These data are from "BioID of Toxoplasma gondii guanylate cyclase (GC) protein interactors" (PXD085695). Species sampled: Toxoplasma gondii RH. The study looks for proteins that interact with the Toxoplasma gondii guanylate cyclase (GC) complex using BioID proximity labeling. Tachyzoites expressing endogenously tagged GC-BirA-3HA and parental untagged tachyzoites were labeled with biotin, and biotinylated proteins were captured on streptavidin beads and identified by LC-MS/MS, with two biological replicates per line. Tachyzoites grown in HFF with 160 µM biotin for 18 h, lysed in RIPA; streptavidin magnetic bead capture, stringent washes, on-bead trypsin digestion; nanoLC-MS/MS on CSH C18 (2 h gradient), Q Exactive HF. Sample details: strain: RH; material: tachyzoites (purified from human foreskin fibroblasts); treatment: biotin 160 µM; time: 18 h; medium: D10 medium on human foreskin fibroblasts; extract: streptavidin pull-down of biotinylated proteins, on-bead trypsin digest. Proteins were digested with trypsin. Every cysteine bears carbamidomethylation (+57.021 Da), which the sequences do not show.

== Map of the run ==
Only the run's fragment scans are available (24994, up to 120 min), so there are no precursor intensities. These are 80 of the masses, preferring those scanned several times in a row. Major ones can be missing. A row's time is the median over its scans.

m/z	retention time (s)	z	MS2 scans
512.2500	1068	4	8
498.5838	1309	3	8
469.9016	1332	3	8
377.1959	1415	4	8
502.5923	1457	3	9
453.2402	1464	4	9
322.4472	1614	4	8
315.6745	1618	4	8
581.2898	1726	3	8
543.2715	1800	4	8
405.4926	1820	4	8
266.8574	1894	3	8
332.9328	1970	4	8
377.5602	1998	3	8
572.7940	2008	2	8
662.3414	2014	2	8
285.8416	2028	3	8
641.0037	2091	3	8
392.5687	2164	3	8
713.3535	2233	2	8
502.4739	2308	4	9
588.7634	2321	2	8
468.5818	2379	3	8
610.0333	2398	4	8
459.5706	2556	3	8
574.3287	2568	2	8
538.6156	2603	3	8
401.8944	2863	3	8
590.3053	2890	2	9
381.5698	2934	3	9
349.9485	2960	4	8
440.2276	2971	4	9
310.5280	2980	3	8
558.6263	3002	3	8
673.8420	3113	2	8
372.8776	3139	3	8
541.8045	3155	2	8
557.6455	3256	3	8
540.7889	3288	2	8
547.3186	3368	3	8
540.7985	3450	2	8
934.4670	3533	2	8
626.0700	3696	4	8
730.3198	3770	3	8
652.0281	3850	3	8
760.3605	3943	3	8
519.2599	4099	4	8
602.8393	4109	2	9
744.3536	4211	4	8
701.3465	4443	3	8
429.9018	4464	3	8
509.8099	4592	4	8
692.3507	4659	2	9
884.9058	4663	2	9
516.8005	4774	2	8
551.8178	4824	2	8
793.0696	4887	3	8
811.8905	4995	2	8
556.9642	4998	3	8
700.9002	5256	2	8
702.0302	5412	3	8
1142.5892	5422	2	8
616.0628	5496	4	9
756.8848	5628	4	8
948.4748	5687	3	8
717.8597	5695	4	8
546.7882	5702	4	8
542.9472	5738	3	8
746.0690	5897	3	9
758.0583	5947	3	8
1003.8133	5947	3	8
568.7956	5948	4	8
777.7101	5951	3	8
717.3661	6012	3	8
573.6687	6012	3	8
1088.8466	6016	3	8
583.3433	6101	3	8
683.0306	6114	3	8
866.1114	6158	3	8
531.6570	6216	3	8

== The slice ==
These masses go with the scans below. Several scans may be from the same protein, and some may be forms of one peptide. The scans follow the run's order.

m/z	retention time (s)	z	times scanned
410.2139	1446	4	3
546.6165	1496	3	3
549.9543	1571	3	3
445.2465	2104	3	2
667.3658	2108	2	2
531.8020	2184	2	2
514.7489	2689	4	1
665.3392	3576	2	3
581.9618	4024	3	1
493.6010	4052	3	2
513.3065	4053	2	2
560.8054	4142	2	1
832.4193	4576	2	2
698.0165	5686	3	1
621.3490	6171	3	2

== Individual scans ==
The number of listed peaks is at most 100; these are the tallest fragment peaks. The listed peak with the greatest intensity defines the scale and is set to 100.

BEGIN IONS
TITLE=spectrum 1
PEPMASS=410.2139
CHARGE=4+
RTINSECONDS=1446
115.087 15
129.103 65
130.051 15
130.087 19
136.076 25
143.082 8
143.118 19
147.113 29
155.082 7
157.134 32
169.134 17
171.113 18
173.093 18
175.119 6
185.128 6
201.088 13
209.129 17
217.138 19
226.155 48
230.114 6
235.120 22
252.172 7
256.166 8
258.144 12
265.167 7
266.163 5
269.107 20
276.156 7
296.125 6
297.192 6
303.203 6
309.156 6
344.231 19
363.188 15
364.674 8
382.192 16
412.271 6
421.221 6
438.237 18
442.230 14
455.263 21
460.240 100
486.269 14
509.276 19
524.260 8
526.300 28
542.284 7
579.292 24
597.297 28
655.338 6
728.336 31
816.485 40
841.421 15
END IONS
Ions assigned: y(1) at 147.113 | y(2) at 276.156 | y(3) at 363.188 | y(4) at 460.240 | y(5) at 597.297 | y(6) at 728.336 | y(6)++ at 364.674 | y(7) at 841.421 | y(7)++ at 421.221 | b(2) at 226.155 | b(4) at 455.263 | b(5) at 526.300 | b(6) at 655.338 | y(1)-H2O at 129.103 | y(1)-NH3 at 130.087 | y(2)-H2O at 258.144 | y(3)-H2O++ at 173.093 | y(4)-H2O at 442.230 | y(5)-H2O at 579.292 | b(2)-NH3 at 209.129 | b(4)-NH3 at 438.237 | b(5)-NH3 at 509.276 | AA-CO internal at 115.087 | AA internal at 143.082 | AL-CO internal at 157.134 | AL internal at 185.128 | AE internal at 201.088 | TQ internal at 230.114 | HP internal at 235.120 | AAL internal at 256.166 | MH internal at 269.107 | LMH internal at 382.192
First choice: KPTQAEAALMHPSEK, 0.99

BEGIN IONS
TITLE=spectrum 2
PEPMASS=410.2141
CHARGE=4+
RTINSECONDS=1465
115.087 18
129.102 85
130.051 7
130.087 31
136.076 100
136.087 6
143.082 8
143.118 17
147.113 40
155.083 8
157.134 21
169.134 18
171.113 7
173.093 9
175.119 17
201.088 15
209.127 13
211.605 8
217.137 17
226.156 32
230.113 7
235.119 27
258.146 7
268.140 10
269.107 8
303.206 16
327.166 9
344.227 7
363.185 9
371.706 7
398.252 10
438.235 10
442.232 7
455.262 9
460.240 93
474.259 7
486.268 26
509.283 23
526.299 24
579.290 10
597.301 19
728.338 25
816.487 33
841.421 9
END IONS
The same precursor as scan 1 and at about the same time. The peaks in common include scan 1's b(4), b(5), y(1), y(3), y(4), y(5), y(6) and y(7).
Ions assigned: y(1) at 147.113 | y(3) at 363.185 | y(4) at 460.240 | y(5) at 597.301 | y(6) at 728.338 | y(7) at 841.421 | b(2) at 226.156 | b(4) at 455.262 | b(5) at 526.299 | y(1)-H2O at 129.102 | y(1)-NH3 at 130.087 | y(2)-H2O at 258.146 | y(3)-H2O++ at 173.093 | y(4)-H2O at 442.232 | y(5)-H2O at 579.290 | b(2)-NH3 at 209.127 | b(4)-NH3 at 438.235 | PTQ internal at 327.166
First choice: KPTQAEAALMHPSEK, 0.99

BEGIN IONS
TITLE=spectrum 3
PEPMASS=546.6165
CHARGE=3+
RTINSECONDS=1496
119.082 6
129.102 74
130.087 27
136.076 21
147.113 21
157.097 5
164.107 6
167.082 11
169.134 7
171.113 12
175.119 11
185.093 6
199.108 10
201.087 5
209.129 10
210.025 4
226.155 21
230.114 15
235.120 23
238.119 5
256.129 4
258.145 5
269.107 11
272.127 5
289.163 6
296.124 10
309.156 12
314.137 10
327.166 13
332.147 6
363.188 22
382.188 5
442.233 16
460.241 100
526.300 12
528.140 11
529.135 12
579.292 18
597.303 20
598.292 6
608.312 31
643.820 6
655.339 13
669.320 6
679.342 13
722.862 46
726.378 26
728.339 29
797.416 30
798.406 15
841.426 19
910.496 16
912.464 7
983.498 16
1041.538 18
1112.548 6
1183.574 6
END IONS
Same neutral mass as scan 2, in a different charge state. Shared peaks include scan 2's b(2), b(5), y(1), y(3), y(4), y(5), y(6) and y(7).
Ions assigned: y(1) at 147.113 | y(3) at 363.188 | y(4) at 460.241 | y(5) at 597.303 | y(6) at 728.339 | y(7) at 841.426 | y(8) at 912.464 | y(9) at 983.498 | y(10) at 1112.548 | y(11) at 1183.574 | b(2) at 226.155 | b(3)++ at 164.107 | b(5) at 526.300 | b(6) at 655.339 | b(7) at 726.378 | b(8) at 797.416 | b(9) at 910.496 | b(10) at 1041.538 | y(1)-H2O at 129.102 | y(1)-NH3 at 130.087 | y(2)-H2O at 258.145 | y(4)-H2O at 442.233 | y(5)-H2O at 579.292 | b(2)-NH3 at 209.129 | PS-CO internal at 157.097 | PS-H2O internal at 167.082 | PT-CO internal at 171.113 | PS internal at 185.093 | PT internal at 199.108 | AE internal at 201.087 | TQ internal at 230.114 | HP internal at 235.120 | MH internal at 269.107 | AEA internal at 272.127 | PSE-H2O internal at 296.124 | PTQ-H2O internal at 309.156 | PSE internal at 314.137 | PTQ internal at 327.166 | LMH internal at 382.188
First choice: KPTQAEAALMHPSEK, 0.99

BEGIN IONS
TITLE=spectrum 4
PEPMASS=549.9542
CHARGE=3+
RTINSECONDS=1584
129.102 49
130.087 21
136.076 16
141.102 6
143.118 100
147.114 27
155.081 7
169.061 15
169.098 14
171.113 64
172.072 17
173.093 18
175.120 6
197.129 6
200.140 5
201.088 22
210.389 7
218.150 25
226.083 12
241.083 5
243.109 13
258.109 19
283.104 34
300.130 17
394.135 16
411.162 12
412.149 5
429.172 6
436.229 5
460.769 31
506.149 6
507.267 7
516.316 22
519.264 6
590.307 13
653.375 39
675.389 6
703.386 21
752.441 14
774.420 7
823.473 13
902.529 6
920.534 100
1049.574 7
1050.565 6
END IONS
Ions assigned: y(1) at 147.114 | y(2) at 218.150 | y(5) at 516.316 | y(6) at 653.375 | y(7) at 752.441 | y(8) at 823.473 | y(9) at 920.534 | y(9)++ at 460.769 | y(10) at 1049.574 | b(2) at 171.113 | y(1)-H2O at 129.102 | y(1)-NH3 at 130.087 | y(2)-H2O at 200.140 | a(2) at 143.118 | PA-CO internal at 141.102 | PA internal at 169.098 | GN internal at 172.072 | AE-CO internal at 173.093 | AE internal at 201.088 | NQ internal at 243.109 | QE internal at 258.109 | GNQ internal at 300.130 | EGNQ internal at 429.172 | HNAL internal at 436.229 | PAVHN internal at 519.264 | PAVHNA internal at 590.307
First choice: VAEGNQEPAVHNALAK, 0.99

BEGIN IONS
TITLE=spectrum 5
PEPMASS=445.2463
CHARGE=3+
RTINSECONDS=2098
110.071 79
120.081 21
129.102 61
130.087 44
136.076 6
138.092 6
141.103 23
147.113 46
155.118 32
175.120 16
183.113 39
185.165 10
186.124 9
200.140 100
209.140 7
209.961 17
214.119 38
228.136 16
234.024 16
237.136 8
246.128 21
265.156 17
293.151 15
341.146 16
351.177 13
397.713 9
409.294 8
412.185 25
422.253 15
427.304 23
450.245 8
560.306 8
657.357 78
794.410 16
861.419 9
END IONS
Ions assigned: y(1) at 147.113 | y(5) at 560.306 | y(6) at 657.357 | y(7) at 794.410 | y(7)++ at 397.713 | b(2) at 228.136 | y(1)-H2O at 129.102 | y(1)-NH3 at 130.087 | a(2) at 200.140 | VN-CO internal at 186.124 | VH-CO internal at 209.140 | VN internal at 214.119 | VH internal at 237.136 | PEN internal at 341.146 | NVH internal at 351.177 | PENA internal at 412.185 | VNVH internal at 450.245 | imm H at 110.071
First choice: NLVNVHPENAVK, 0.90

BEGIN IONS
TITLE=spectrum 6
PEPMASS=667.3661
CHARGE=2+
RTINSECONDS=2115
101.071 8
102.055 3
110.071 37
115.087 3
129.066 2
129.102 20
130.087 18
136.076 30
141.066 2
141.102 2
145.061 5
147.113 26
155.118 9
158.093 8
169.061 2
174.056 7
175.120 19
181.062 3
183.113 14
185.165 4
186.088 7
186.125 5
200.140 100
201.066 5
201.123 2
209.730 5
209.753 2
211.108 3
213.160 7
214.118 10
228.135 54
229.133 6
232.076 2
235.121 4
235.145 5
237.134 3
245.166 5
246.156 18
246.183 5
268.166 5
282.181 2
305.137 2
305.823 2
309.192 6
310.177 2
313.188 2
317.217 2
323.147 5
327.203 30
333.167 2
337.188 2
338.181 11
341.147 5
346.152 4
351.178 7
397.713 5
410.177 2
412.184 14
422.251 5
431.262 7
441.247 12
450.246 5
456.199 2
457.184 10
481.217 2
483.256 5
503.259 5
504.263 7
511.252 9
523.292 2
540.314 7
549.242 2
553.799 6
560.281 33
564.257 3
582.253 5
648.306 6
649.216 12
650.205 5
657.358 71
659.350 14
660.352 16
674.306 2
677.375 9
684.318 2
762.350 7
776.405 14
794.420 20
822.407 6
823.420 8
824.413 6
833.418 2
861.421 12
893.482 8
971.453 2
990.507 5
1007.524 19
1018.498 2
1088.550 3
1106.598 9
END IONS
Same neutral mass as scan 5, at another charge and at about the same time. Shared peaks include that scan's b(2), y(1), y(6), y(7) and y(7)++.
Ions assigned: y(1) at 147.113 | y(2) at 246.183 | y(3) at 317.217 | y(4) at 431.262 | y(6) at 657.358 | y(7) at 794.420 | y(7)++ at 397.713 | y(8) at 893.482 | y(9) at 1007.524 | y(9)++ at 504.263 | y(10) at 1106.598 | y(10)++ at 553.799 | b(2) at 228.135 | b(3) at 327.203 | b(4) at 441.247 | b(5) at 540.314 | b(6) at 677.375 | b(10) at 1088.550 | y(1)-H2O at 129.102 | y(1)-NH3 at 130.087 | y(7)-H2O at 776.405 | y(9)-NH3 at 990.507 | b(2)-NH3 at 211.108 | b(3)-H2O at 309.192 | b(3)-NH3 at 310.177 | b(5)-NH3 at 523.292 | b(6)-NH3 at 660.352 | a(2) at 200.140 | NA-CO internal at 158.093 | LV-CO internal at 185.165 | NA internal at 186.088 | VN-CO internal at 186.125 | LV internal at 213.160 | VN internal at 214.118 | HP internal at 235.121 | VH internal at 237.134 | VNV internal at 313.188 | PEN internal at 341.147 | NVH internal at 351.178 | PENA internal at 412.184 | VNVH internal at 450.246 | PENAV internal at 511.252 | imm E at 102.055 | imm H at 110.071
First choice: NLVNVHPENAVK, 0.99

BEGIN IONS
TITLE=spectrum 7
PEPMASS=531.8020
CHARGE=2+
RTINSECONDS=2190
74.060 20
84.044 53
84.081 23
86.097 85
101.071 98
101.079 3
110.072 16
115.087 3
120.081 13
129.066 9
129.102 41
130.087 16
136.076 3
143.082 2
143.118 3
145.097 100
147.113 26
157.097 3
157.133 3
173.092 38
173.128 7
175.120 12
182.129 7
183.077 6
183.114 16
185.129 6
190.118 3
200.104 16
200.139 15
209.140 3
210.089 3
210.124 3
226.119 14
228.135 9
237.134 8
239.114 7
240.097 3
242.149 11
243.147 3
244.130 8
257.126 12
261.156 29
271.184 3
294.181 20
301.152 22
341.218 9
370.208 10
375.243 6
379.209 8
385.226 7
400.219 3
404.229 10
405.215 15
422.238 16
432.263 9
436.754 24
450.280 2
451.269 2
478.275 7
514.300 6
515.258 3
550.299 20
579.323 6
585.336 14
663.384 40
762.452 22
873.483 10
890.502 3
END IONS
Ions assigned: y(1) at 147.113 | y(2) at 294.181 | y(3) at 422.238 | y(4) at 550.299 | y(5) at 663.384 | y(6) at 762.452 | b(2) at 173.092 | b(3) at 301.152 | b(4) at 400.219 | y(1)-H2O at 129.102 | y(1)-NH3 at 130.087 | y(3)-H2O at 404.229 | y(3)-NH3 at 405.215 | y(7)-NH3 at 873.483 | a(1) at 74.060 | a(2) at 145.097 | AQ internal at 200.104 | QV-CO internal at 200.139 | QV internal at 228.135 | IQ internal at 242.149 | QQ internal at 257.126 | QVI internal at 341.218 | IQQ internal at 370.208 | imm Q-NH3 at 84.044 | imm K-NH3 at 84.081 | imm L/I at 86.097 | imm Q at 101.071 | imm F at 120.081
First choice: TAQVIQQFK, 0.99

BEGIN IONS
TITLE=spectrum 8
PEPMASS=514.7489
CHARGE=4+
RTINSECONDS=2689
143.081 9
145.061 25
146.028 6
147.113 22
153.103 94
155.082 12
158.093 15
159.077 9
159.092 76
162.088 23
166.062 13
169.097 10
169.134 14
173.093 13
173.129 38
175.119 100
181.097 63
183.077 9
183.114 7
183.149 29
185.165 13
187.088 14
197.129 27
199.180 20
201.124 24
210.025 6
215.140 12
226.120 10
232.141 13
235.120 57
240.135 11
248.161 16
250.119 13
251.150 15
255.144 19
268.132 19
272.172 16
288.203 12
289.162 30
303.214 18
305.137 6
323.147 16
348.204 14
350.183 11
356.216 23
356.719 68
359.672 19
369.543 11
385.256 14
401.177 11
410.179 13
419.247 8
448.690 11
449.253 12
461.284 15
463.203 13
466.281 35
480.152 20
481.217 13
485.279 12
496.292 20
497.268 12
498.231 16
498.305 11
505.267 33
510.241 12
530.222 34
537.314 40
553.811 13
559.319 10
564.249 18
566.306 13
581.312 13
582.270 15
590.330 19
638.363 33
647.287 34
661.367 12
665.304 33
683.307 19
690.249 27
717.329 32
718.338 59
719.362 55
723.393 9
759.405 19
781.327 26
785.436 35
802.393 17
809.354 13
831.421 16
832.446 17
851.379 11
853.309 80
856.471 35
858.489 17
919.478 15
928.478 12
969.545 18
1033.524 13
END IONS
Ions assigned: y(1) at 175.119 | y(2) at 303.214 | y(3) at 466.281 | y(4) at 537.314 | y(5) at 638.363 | y(6) at 785.436 | y(7) at 856.471 | y(8) at 969.545 | y(8)++ at 485.279 | y(9)++ at 553.811 | y(9)+++ at 369.543 | b(6) at 853.309 | y(1)-NH3 at 158.093 | y(3)-NH3 at 449.253 | precursor-H2O++++ at 510.241 | PHL internal at 348.204 | ERD internal at 401.177 | ERDP internal at 498.231 | EERD internal at 530.222 | PHLAF internal at 566.306
First choice: YCEERDPHLAFTAYKR, 0.99

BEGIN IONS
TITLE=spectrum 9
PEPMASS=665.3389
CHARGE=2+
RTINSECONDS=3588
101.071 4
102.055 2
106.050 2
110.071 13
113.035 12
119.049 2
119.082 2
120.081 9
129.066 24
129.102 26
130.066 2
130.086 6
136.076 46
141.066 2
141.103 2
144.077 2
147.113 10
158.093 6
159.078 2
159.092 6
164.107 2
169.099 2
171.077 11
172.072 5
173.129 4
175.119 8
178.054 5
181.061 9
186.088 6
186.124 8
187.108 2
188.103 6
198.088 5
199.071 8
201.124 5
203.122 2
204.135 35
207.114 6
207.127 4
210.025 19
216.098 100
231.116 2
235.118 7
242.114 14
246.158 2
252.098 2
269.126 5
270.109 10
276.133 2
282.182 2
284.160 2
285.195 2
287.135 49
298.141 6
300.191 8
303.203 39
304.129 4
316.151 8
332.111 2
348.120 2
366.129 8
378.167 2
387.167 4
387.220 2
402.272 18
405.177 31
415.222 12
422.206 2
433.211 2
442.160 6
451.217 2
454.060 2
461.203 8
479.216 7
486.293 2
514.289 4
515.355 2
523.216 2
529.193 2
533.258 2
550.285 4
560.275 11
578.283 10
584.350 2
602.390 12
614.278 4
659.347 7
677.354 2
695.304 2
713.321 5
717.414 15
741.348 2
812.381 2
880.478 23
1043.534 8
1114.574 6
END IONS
Ions assigned: y(1) at 147.113 | y(2) at 204.135 | y(3) at 303.203 | y(4) at 402.272 | y(5) at 515.355 | y(6) at 602.390 | y(7) at 717.414 | y(8) at 880.478 | y(9) at 1043.534 | y(10) at 1114.574 | b(2) at 216.098 | b(3) at 287.135 | y(1)-H2O at 129.102 | y(1)-NH3 at 130.086 | y(2)-H2O at 186.124 | y(2)-NH3 at 187.108 | b(2)-H2O at 198.088 | b(2)-NH3 at 199.071 | b(3)-H2O at 269.126 | b(3)-NH3 at 270.109 | a(2) at 188.103 | NA-CO internal at 158.093 | SL-CO internal at 173.129 | NA internal at 186.088 | SL internal at 201.124 | SLV-H2O internal at 282.182 | DSL-H2O internal at 298.141 | SLV internal at 300.191 | DSL internal at 316.151 | YDS-H2O internal at 348.120 | YDS internal at 366.129 | DSLV internal at 415.222 | YYD internal at 442.160 | YDSL internal at 479.216 | YYDS internal at 529.193 | imm Y at 136.076
First choice: TNAYYDSLVVGK, 0.99

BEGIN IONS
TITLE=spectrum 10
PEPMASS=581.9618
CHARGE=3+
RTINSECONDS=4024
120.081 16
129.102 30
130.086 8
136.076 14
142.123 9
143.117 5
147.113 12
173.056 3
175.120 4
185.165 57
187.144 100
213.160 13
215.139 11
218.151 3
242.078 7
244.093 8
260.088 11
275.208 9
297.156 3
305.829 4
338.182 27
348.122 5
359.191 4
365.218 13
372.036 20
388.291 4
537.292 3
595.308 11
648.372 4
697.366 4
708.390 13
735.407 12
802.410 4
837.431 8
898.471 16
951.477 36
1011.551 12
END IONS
Ions assigned: y(1) at 147.113 | y(2) at 275.208 | y(3) at 388.291 | y(5) at 648.372 | y(6) at 735.407 | y(7) at 898.471 | y(8) at 1011.551 | b(2) at 215.139 | y(1)-H2O at 129.102 | y(1)-NH3 at 130.086 | a(2) at 187.144 | DGS-H2O internal at 242.078 | DGS internal at 260.088 | SME internal at 348.122 | imm Y at 136.076
First choice: TIDGSMQLYSMELKK, 0.99

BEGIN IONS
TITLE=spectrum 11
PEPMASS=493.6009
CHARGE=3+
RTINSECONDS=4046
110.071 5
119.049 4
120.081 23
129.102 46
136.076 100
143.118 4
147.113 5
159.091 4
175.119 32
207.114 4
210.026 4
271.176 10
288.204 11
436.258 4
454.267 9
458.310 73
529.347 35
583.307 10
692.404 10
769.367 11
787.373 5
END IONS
Ions assigned: y(1) at 175.119 | y(2) at 288.204 | y(4) at 458.310 | y(5) at 529.347 | y(6) at 692.404 | y(2)-NH3 at 271.176 | b(4)-H2O at 454.267 | b(5)-H2O at 583.307 | b(7)-H2O at 769.367 | imm Y at 136.076
First choice: ETKLEADYAGLLR, 0.90

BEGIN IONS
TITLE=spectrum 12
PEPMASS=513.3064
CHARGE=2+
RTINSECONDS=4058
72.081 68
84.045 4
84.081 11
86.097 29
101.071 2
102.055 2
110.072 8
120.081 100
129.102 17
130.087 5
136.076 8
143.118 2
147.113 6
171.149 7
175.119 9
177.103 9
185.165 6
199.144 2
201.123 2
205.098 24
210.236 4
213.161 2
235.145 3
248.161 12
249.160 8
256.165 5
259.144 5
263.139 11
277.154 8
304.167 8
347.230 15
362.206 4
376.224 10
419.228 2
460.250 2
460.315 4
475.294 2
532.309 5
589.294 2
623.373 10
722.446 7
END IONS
Ions assigned: y(1) at 147.113 | y(2) at 248.161 | y(3) at 347.230 | y(4) at 460.315 | y(5) at 623.373 | y(6) at 722.446 | b(2) at 205.098 | b(3) at 304.167 | y(1)-H2O at 129.102 | y(1)-NH3 at 130.087 | a(2) at 177.103 | VV-CO internal at 171.149 | IV-CO internal at 185.165 | VV internal at 199.144 | VT internal at 201.123 | IV internal at 213.161 | VY-CO internal at 235.145 | YI-CO internal at 249.160 | GVV internal at 256.165 | VY internal at 263.139 | YI internal at 277.154 | VVY internal at 362.206 | VYI internal at 376.224 | GVVY internal at 419.228 | VVYI internal at 475.294 | imm V at 72.081 | imm K-NH3 at 84.081 | imm L/I at 86.097 | imm F at 120.081 | imm Y at 136.076
First choice: FGVVYIVTK, 0.99

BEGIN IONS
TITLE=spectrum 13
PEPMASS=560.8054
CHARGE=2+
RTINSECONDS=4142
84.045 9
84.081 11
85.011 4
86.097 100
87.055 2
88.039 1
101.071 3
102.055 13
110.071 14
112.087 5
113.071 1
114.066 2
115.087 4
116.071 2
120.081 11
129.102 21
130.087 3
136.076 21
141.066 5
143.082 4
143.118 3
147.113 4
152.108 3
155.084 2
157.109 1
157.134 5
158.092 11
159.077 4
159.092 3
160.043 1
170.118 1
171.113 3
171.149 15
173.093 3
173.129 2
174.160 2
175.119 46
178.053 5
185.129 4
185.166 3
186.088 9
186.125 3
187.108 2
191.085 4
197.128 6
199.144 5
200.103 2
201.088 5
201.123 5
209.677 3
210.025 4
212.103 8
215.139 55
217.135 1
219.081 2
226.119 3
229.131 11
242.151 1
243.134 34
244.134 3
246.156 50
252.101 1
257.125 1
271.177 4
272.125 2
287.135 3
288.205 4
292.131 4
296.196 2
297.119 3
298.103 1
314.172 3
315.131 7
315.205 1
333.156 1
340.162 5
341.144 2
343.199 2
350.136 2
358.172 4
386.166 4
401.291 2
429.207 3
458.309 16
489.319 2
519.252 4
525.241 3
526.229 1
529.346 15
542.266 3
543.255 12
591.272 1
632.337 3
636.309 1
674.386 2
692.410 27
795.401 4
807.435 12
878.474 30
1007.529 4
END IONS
Against scan 11, the neutral mass is about 358.18 Da lighter. Recurring here: scan 11's y(1), y(2), y(4), y(5) and y(6).
Ions assigned: y(1) at 175.119 | y(2) at 288.205 | y(3) at 401.291 | y(4) at 458.309 | y(5) at 529.346 | y(6) at 692.410 | y(7) at 807.435 | y(8) at 878.474 | b(2) at 243.134 | b(3) at 314.172 | y(1)-H2O at 157.109 | y(1)-NH3 at 158.092 | y(2)-NH3 at 271.177 | a(2) at 215.139 | GL-CO internal at 143.118 | GL internal at 171.113 | EA-CO internal at 173.093 | EA internal at 201.088 | AGL internal at 242.151 | YAG internal at 292.131 | ADY internal at 350.136 | imm E-H2O at 84.045 | imm L/I at 86.097 | imm D at 88.039 | imm E at 102.055 | imm R-NH3 at 112.087 | imm Y at 136.076
First choice: LEADYAGLLR, 0.99

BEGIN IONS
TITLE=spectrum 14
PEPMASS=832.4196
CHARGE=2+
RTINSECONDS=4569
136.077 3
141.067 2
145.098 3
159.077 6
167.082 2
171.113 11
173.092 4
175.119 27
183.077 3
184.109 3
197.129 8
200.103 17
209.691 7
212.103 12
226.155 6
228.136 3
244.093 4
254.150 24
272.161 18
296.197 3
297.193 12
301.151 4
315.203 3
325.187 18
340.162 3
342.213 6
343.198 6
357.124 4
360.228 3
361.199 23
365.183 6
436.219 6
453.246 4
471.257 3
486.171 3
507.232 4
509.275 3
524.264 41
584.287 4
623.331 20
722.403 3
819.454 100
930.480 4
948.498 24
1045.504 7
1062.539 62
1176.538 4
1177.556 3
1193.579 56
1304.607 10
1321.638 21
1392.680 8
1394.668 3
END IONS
Ions assigned: y(1) at 175.119 | y(2) at 361.199 | y(3) at 524.264 | y(4) at 623.331 | y(5) at 722.403 | y(6) at 819.454 | y(7) at 948.498 | y(8) at 1062.539 | y(9) at 1193.579 | y(10) at 1321.638 | y(11) at 1392.680 | b(2) at 171.113 | b(3) at 272.161 | b(4) at 343.198 | b(5) at 471.257 | y(3)-NH3 at 507.232 | y(7)-H2O at 930.480 | y(8)-NH3 at 1045.504 | y(10)-NH3 at 1304.607 | b(3)-H2O at 254.150 | b(4)-H2O at 325.187 | b(5)-H2O at 453.246 | b(6)-H2O at 584.287 | a(4) at 315.203 | GT-H2O internal at 141.067 | TA-CO internal at 145.098 | GT internal at 159.077 | TA internal at 173.092 | PV internal at 197.129 | AQ internal at 200.103 | NE internal at 244.093 | PVV internal at 296.197 | TAQ internal at 301.151 | imm Y at 136.077
First choice: LGTAQMNEPVVYWR, 0.99

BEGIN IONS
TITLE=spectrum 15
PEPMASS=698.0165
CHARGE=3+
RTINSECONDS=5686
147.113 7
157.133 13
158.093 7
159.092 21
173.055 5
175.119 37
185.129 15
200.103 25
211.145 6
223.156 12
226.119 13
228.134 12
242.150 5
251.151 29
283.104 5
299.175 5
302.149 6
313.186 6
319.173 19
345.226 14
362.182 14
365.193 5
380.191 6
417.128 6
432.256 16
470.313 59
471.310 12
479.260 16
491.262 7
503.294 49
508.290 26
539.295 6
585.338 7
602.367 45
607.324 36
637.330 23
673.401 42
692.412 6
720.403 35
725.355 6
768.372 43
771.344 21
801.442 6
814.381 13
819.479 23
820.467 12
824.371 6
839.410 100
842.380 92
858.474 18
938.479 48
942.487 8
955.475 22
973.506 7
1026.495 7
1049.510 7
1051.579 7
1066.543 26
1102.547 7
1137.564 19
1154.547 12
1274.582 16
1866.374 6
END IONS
Ions assigned: y(1) at 175.119 | y(3) at 345.226 | y(4) at 508.290 | y(5) at 637.330 | y(5)++ at 319.173 | y(6) at 768.372 | y(7) at 839.410 | y(8) at 938.479 | y(9) at 1066.543 | y(10) at 1137.564 | b(2) at 251.151 | b(3) at 365.193 | b(7) at 771.344 | b(8) at 842.380 | b(9) at 955.475 | b(10) at 1026.495 | b(11) at 1154.547 | y(1)-NH3 at 158.093 | y(4)-NH3 at 491.262 | y(9)-NH3 at 1049.510 | b(8)-H2O at 824.371 | a(2) at 223.156 | a(8) at 814.381 | AI-CO internal at 157.133 | DG internal at 173.055 | AI internal at 185.129 | AQ internal at 200.103 | QV internal at 228.134 | AQV internal at 299.175 | IAQ internal at 313.186
First choice: LHNYDGAAIAQVAMEYGLR, 0.99

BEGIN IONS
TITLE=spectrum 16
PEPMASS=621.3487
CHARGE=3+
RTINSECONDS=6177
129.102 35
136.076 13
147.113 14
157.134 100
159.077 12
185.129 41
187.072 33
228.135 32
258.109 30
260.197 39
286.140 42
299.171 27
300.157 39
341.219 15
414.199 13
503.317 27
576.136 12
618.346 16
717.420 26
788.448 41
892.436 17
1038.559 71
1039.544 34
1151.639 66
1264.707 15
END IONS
Ions assigned: y(1) at 147.113 | y(2) at 260.197 | y(4) at 503.317 | y(5) at 618.346 | y(6) at 717.420 | y(7) at 788.448 | y(9) at 1038.559 | y(10) at 1151.639 | y(11) at 1264.707 | b(2) at 185.129 | b(3) at 300.157 | y(1)-H2O at 129.102 | a(2) at 157.134 | AD-CO internal at 159.077 | AD internal at 187.072 | VQ internal at 228.135 | ADA internal at 258.109 | DAV internal at 286.140 | AVQ internal at 299.171 | VQI internal at 341.219 | DAVQ internal at 414.199 | imm Y at 136.076
First choice: LADAVQIISYAVDKDLK, 0.99

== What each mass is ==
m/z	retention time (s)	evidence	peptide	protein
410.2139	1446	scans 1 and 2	KPTQAEAALMHPSEK	Clathrin heavy chain (B9PTE8)
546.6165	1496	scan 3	KPTQAEAALMHPSEK	Clathrin heavy chain (B9PTE8)
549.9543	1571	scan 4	VAEGNQEPAVHNALAK	Clathrin heavy chain (B9PTE8)
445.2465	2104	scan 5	NLVNVHPENAVK	Clathrin heavy chain (B9PTE8)
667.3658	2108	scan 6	NLVNVHPENAVK	Clathrin heavy chain (B9PTE8)
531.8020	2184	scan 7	TAQVIQQFK	Clathrin heavy chain (B9PTE8)
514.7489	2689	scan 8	YCEERDPHLAFTAYKR	Clathrin heavy chain (B9PTE8)
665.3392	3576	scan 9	TNAYYDSLVVGK	Clathrin heavy chain (B9PTE8)
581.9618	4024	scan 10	TIDGSMQLYSMELKK	Clathrin heavy chain (B9PTE8)
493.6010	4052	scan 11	ETKLEADYAGLLR	Clathrin heavy chain (B9PTE8)
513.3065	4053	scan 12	FGVVYIVTK	Clathrin heavy chain (B9PTE8)
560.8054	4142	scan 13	LEADYAGLLR	Clathrin heavy chain (B9PTE8)
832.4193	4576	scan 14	LGTAQMNEPVVYWR	Clathrin heavy chain (B9PTE8)
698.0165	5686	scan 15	LHNYDGAAIAQVAMEYGLR	Clathrin heavy chain (B9PTE8)
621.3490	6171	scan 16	LADAVQIISYAVDKDLK	Clathrin heavy chain (B9PTE8)

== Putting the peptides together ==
- Scans 1, 2, 3, 4, 5, 6, 7, 8, 9, 10, 11, 12, 13, 14, 15 and 16: 13 peptides of Clathrin heavy chain (BN1205_084360, B9PTE8). These scans cover residues 75-89, 116-129, 169-185, 200-214, 296-304, 424-432, 537-561, 896-911, 926-953 and 1079-1097 of its 1731 residues.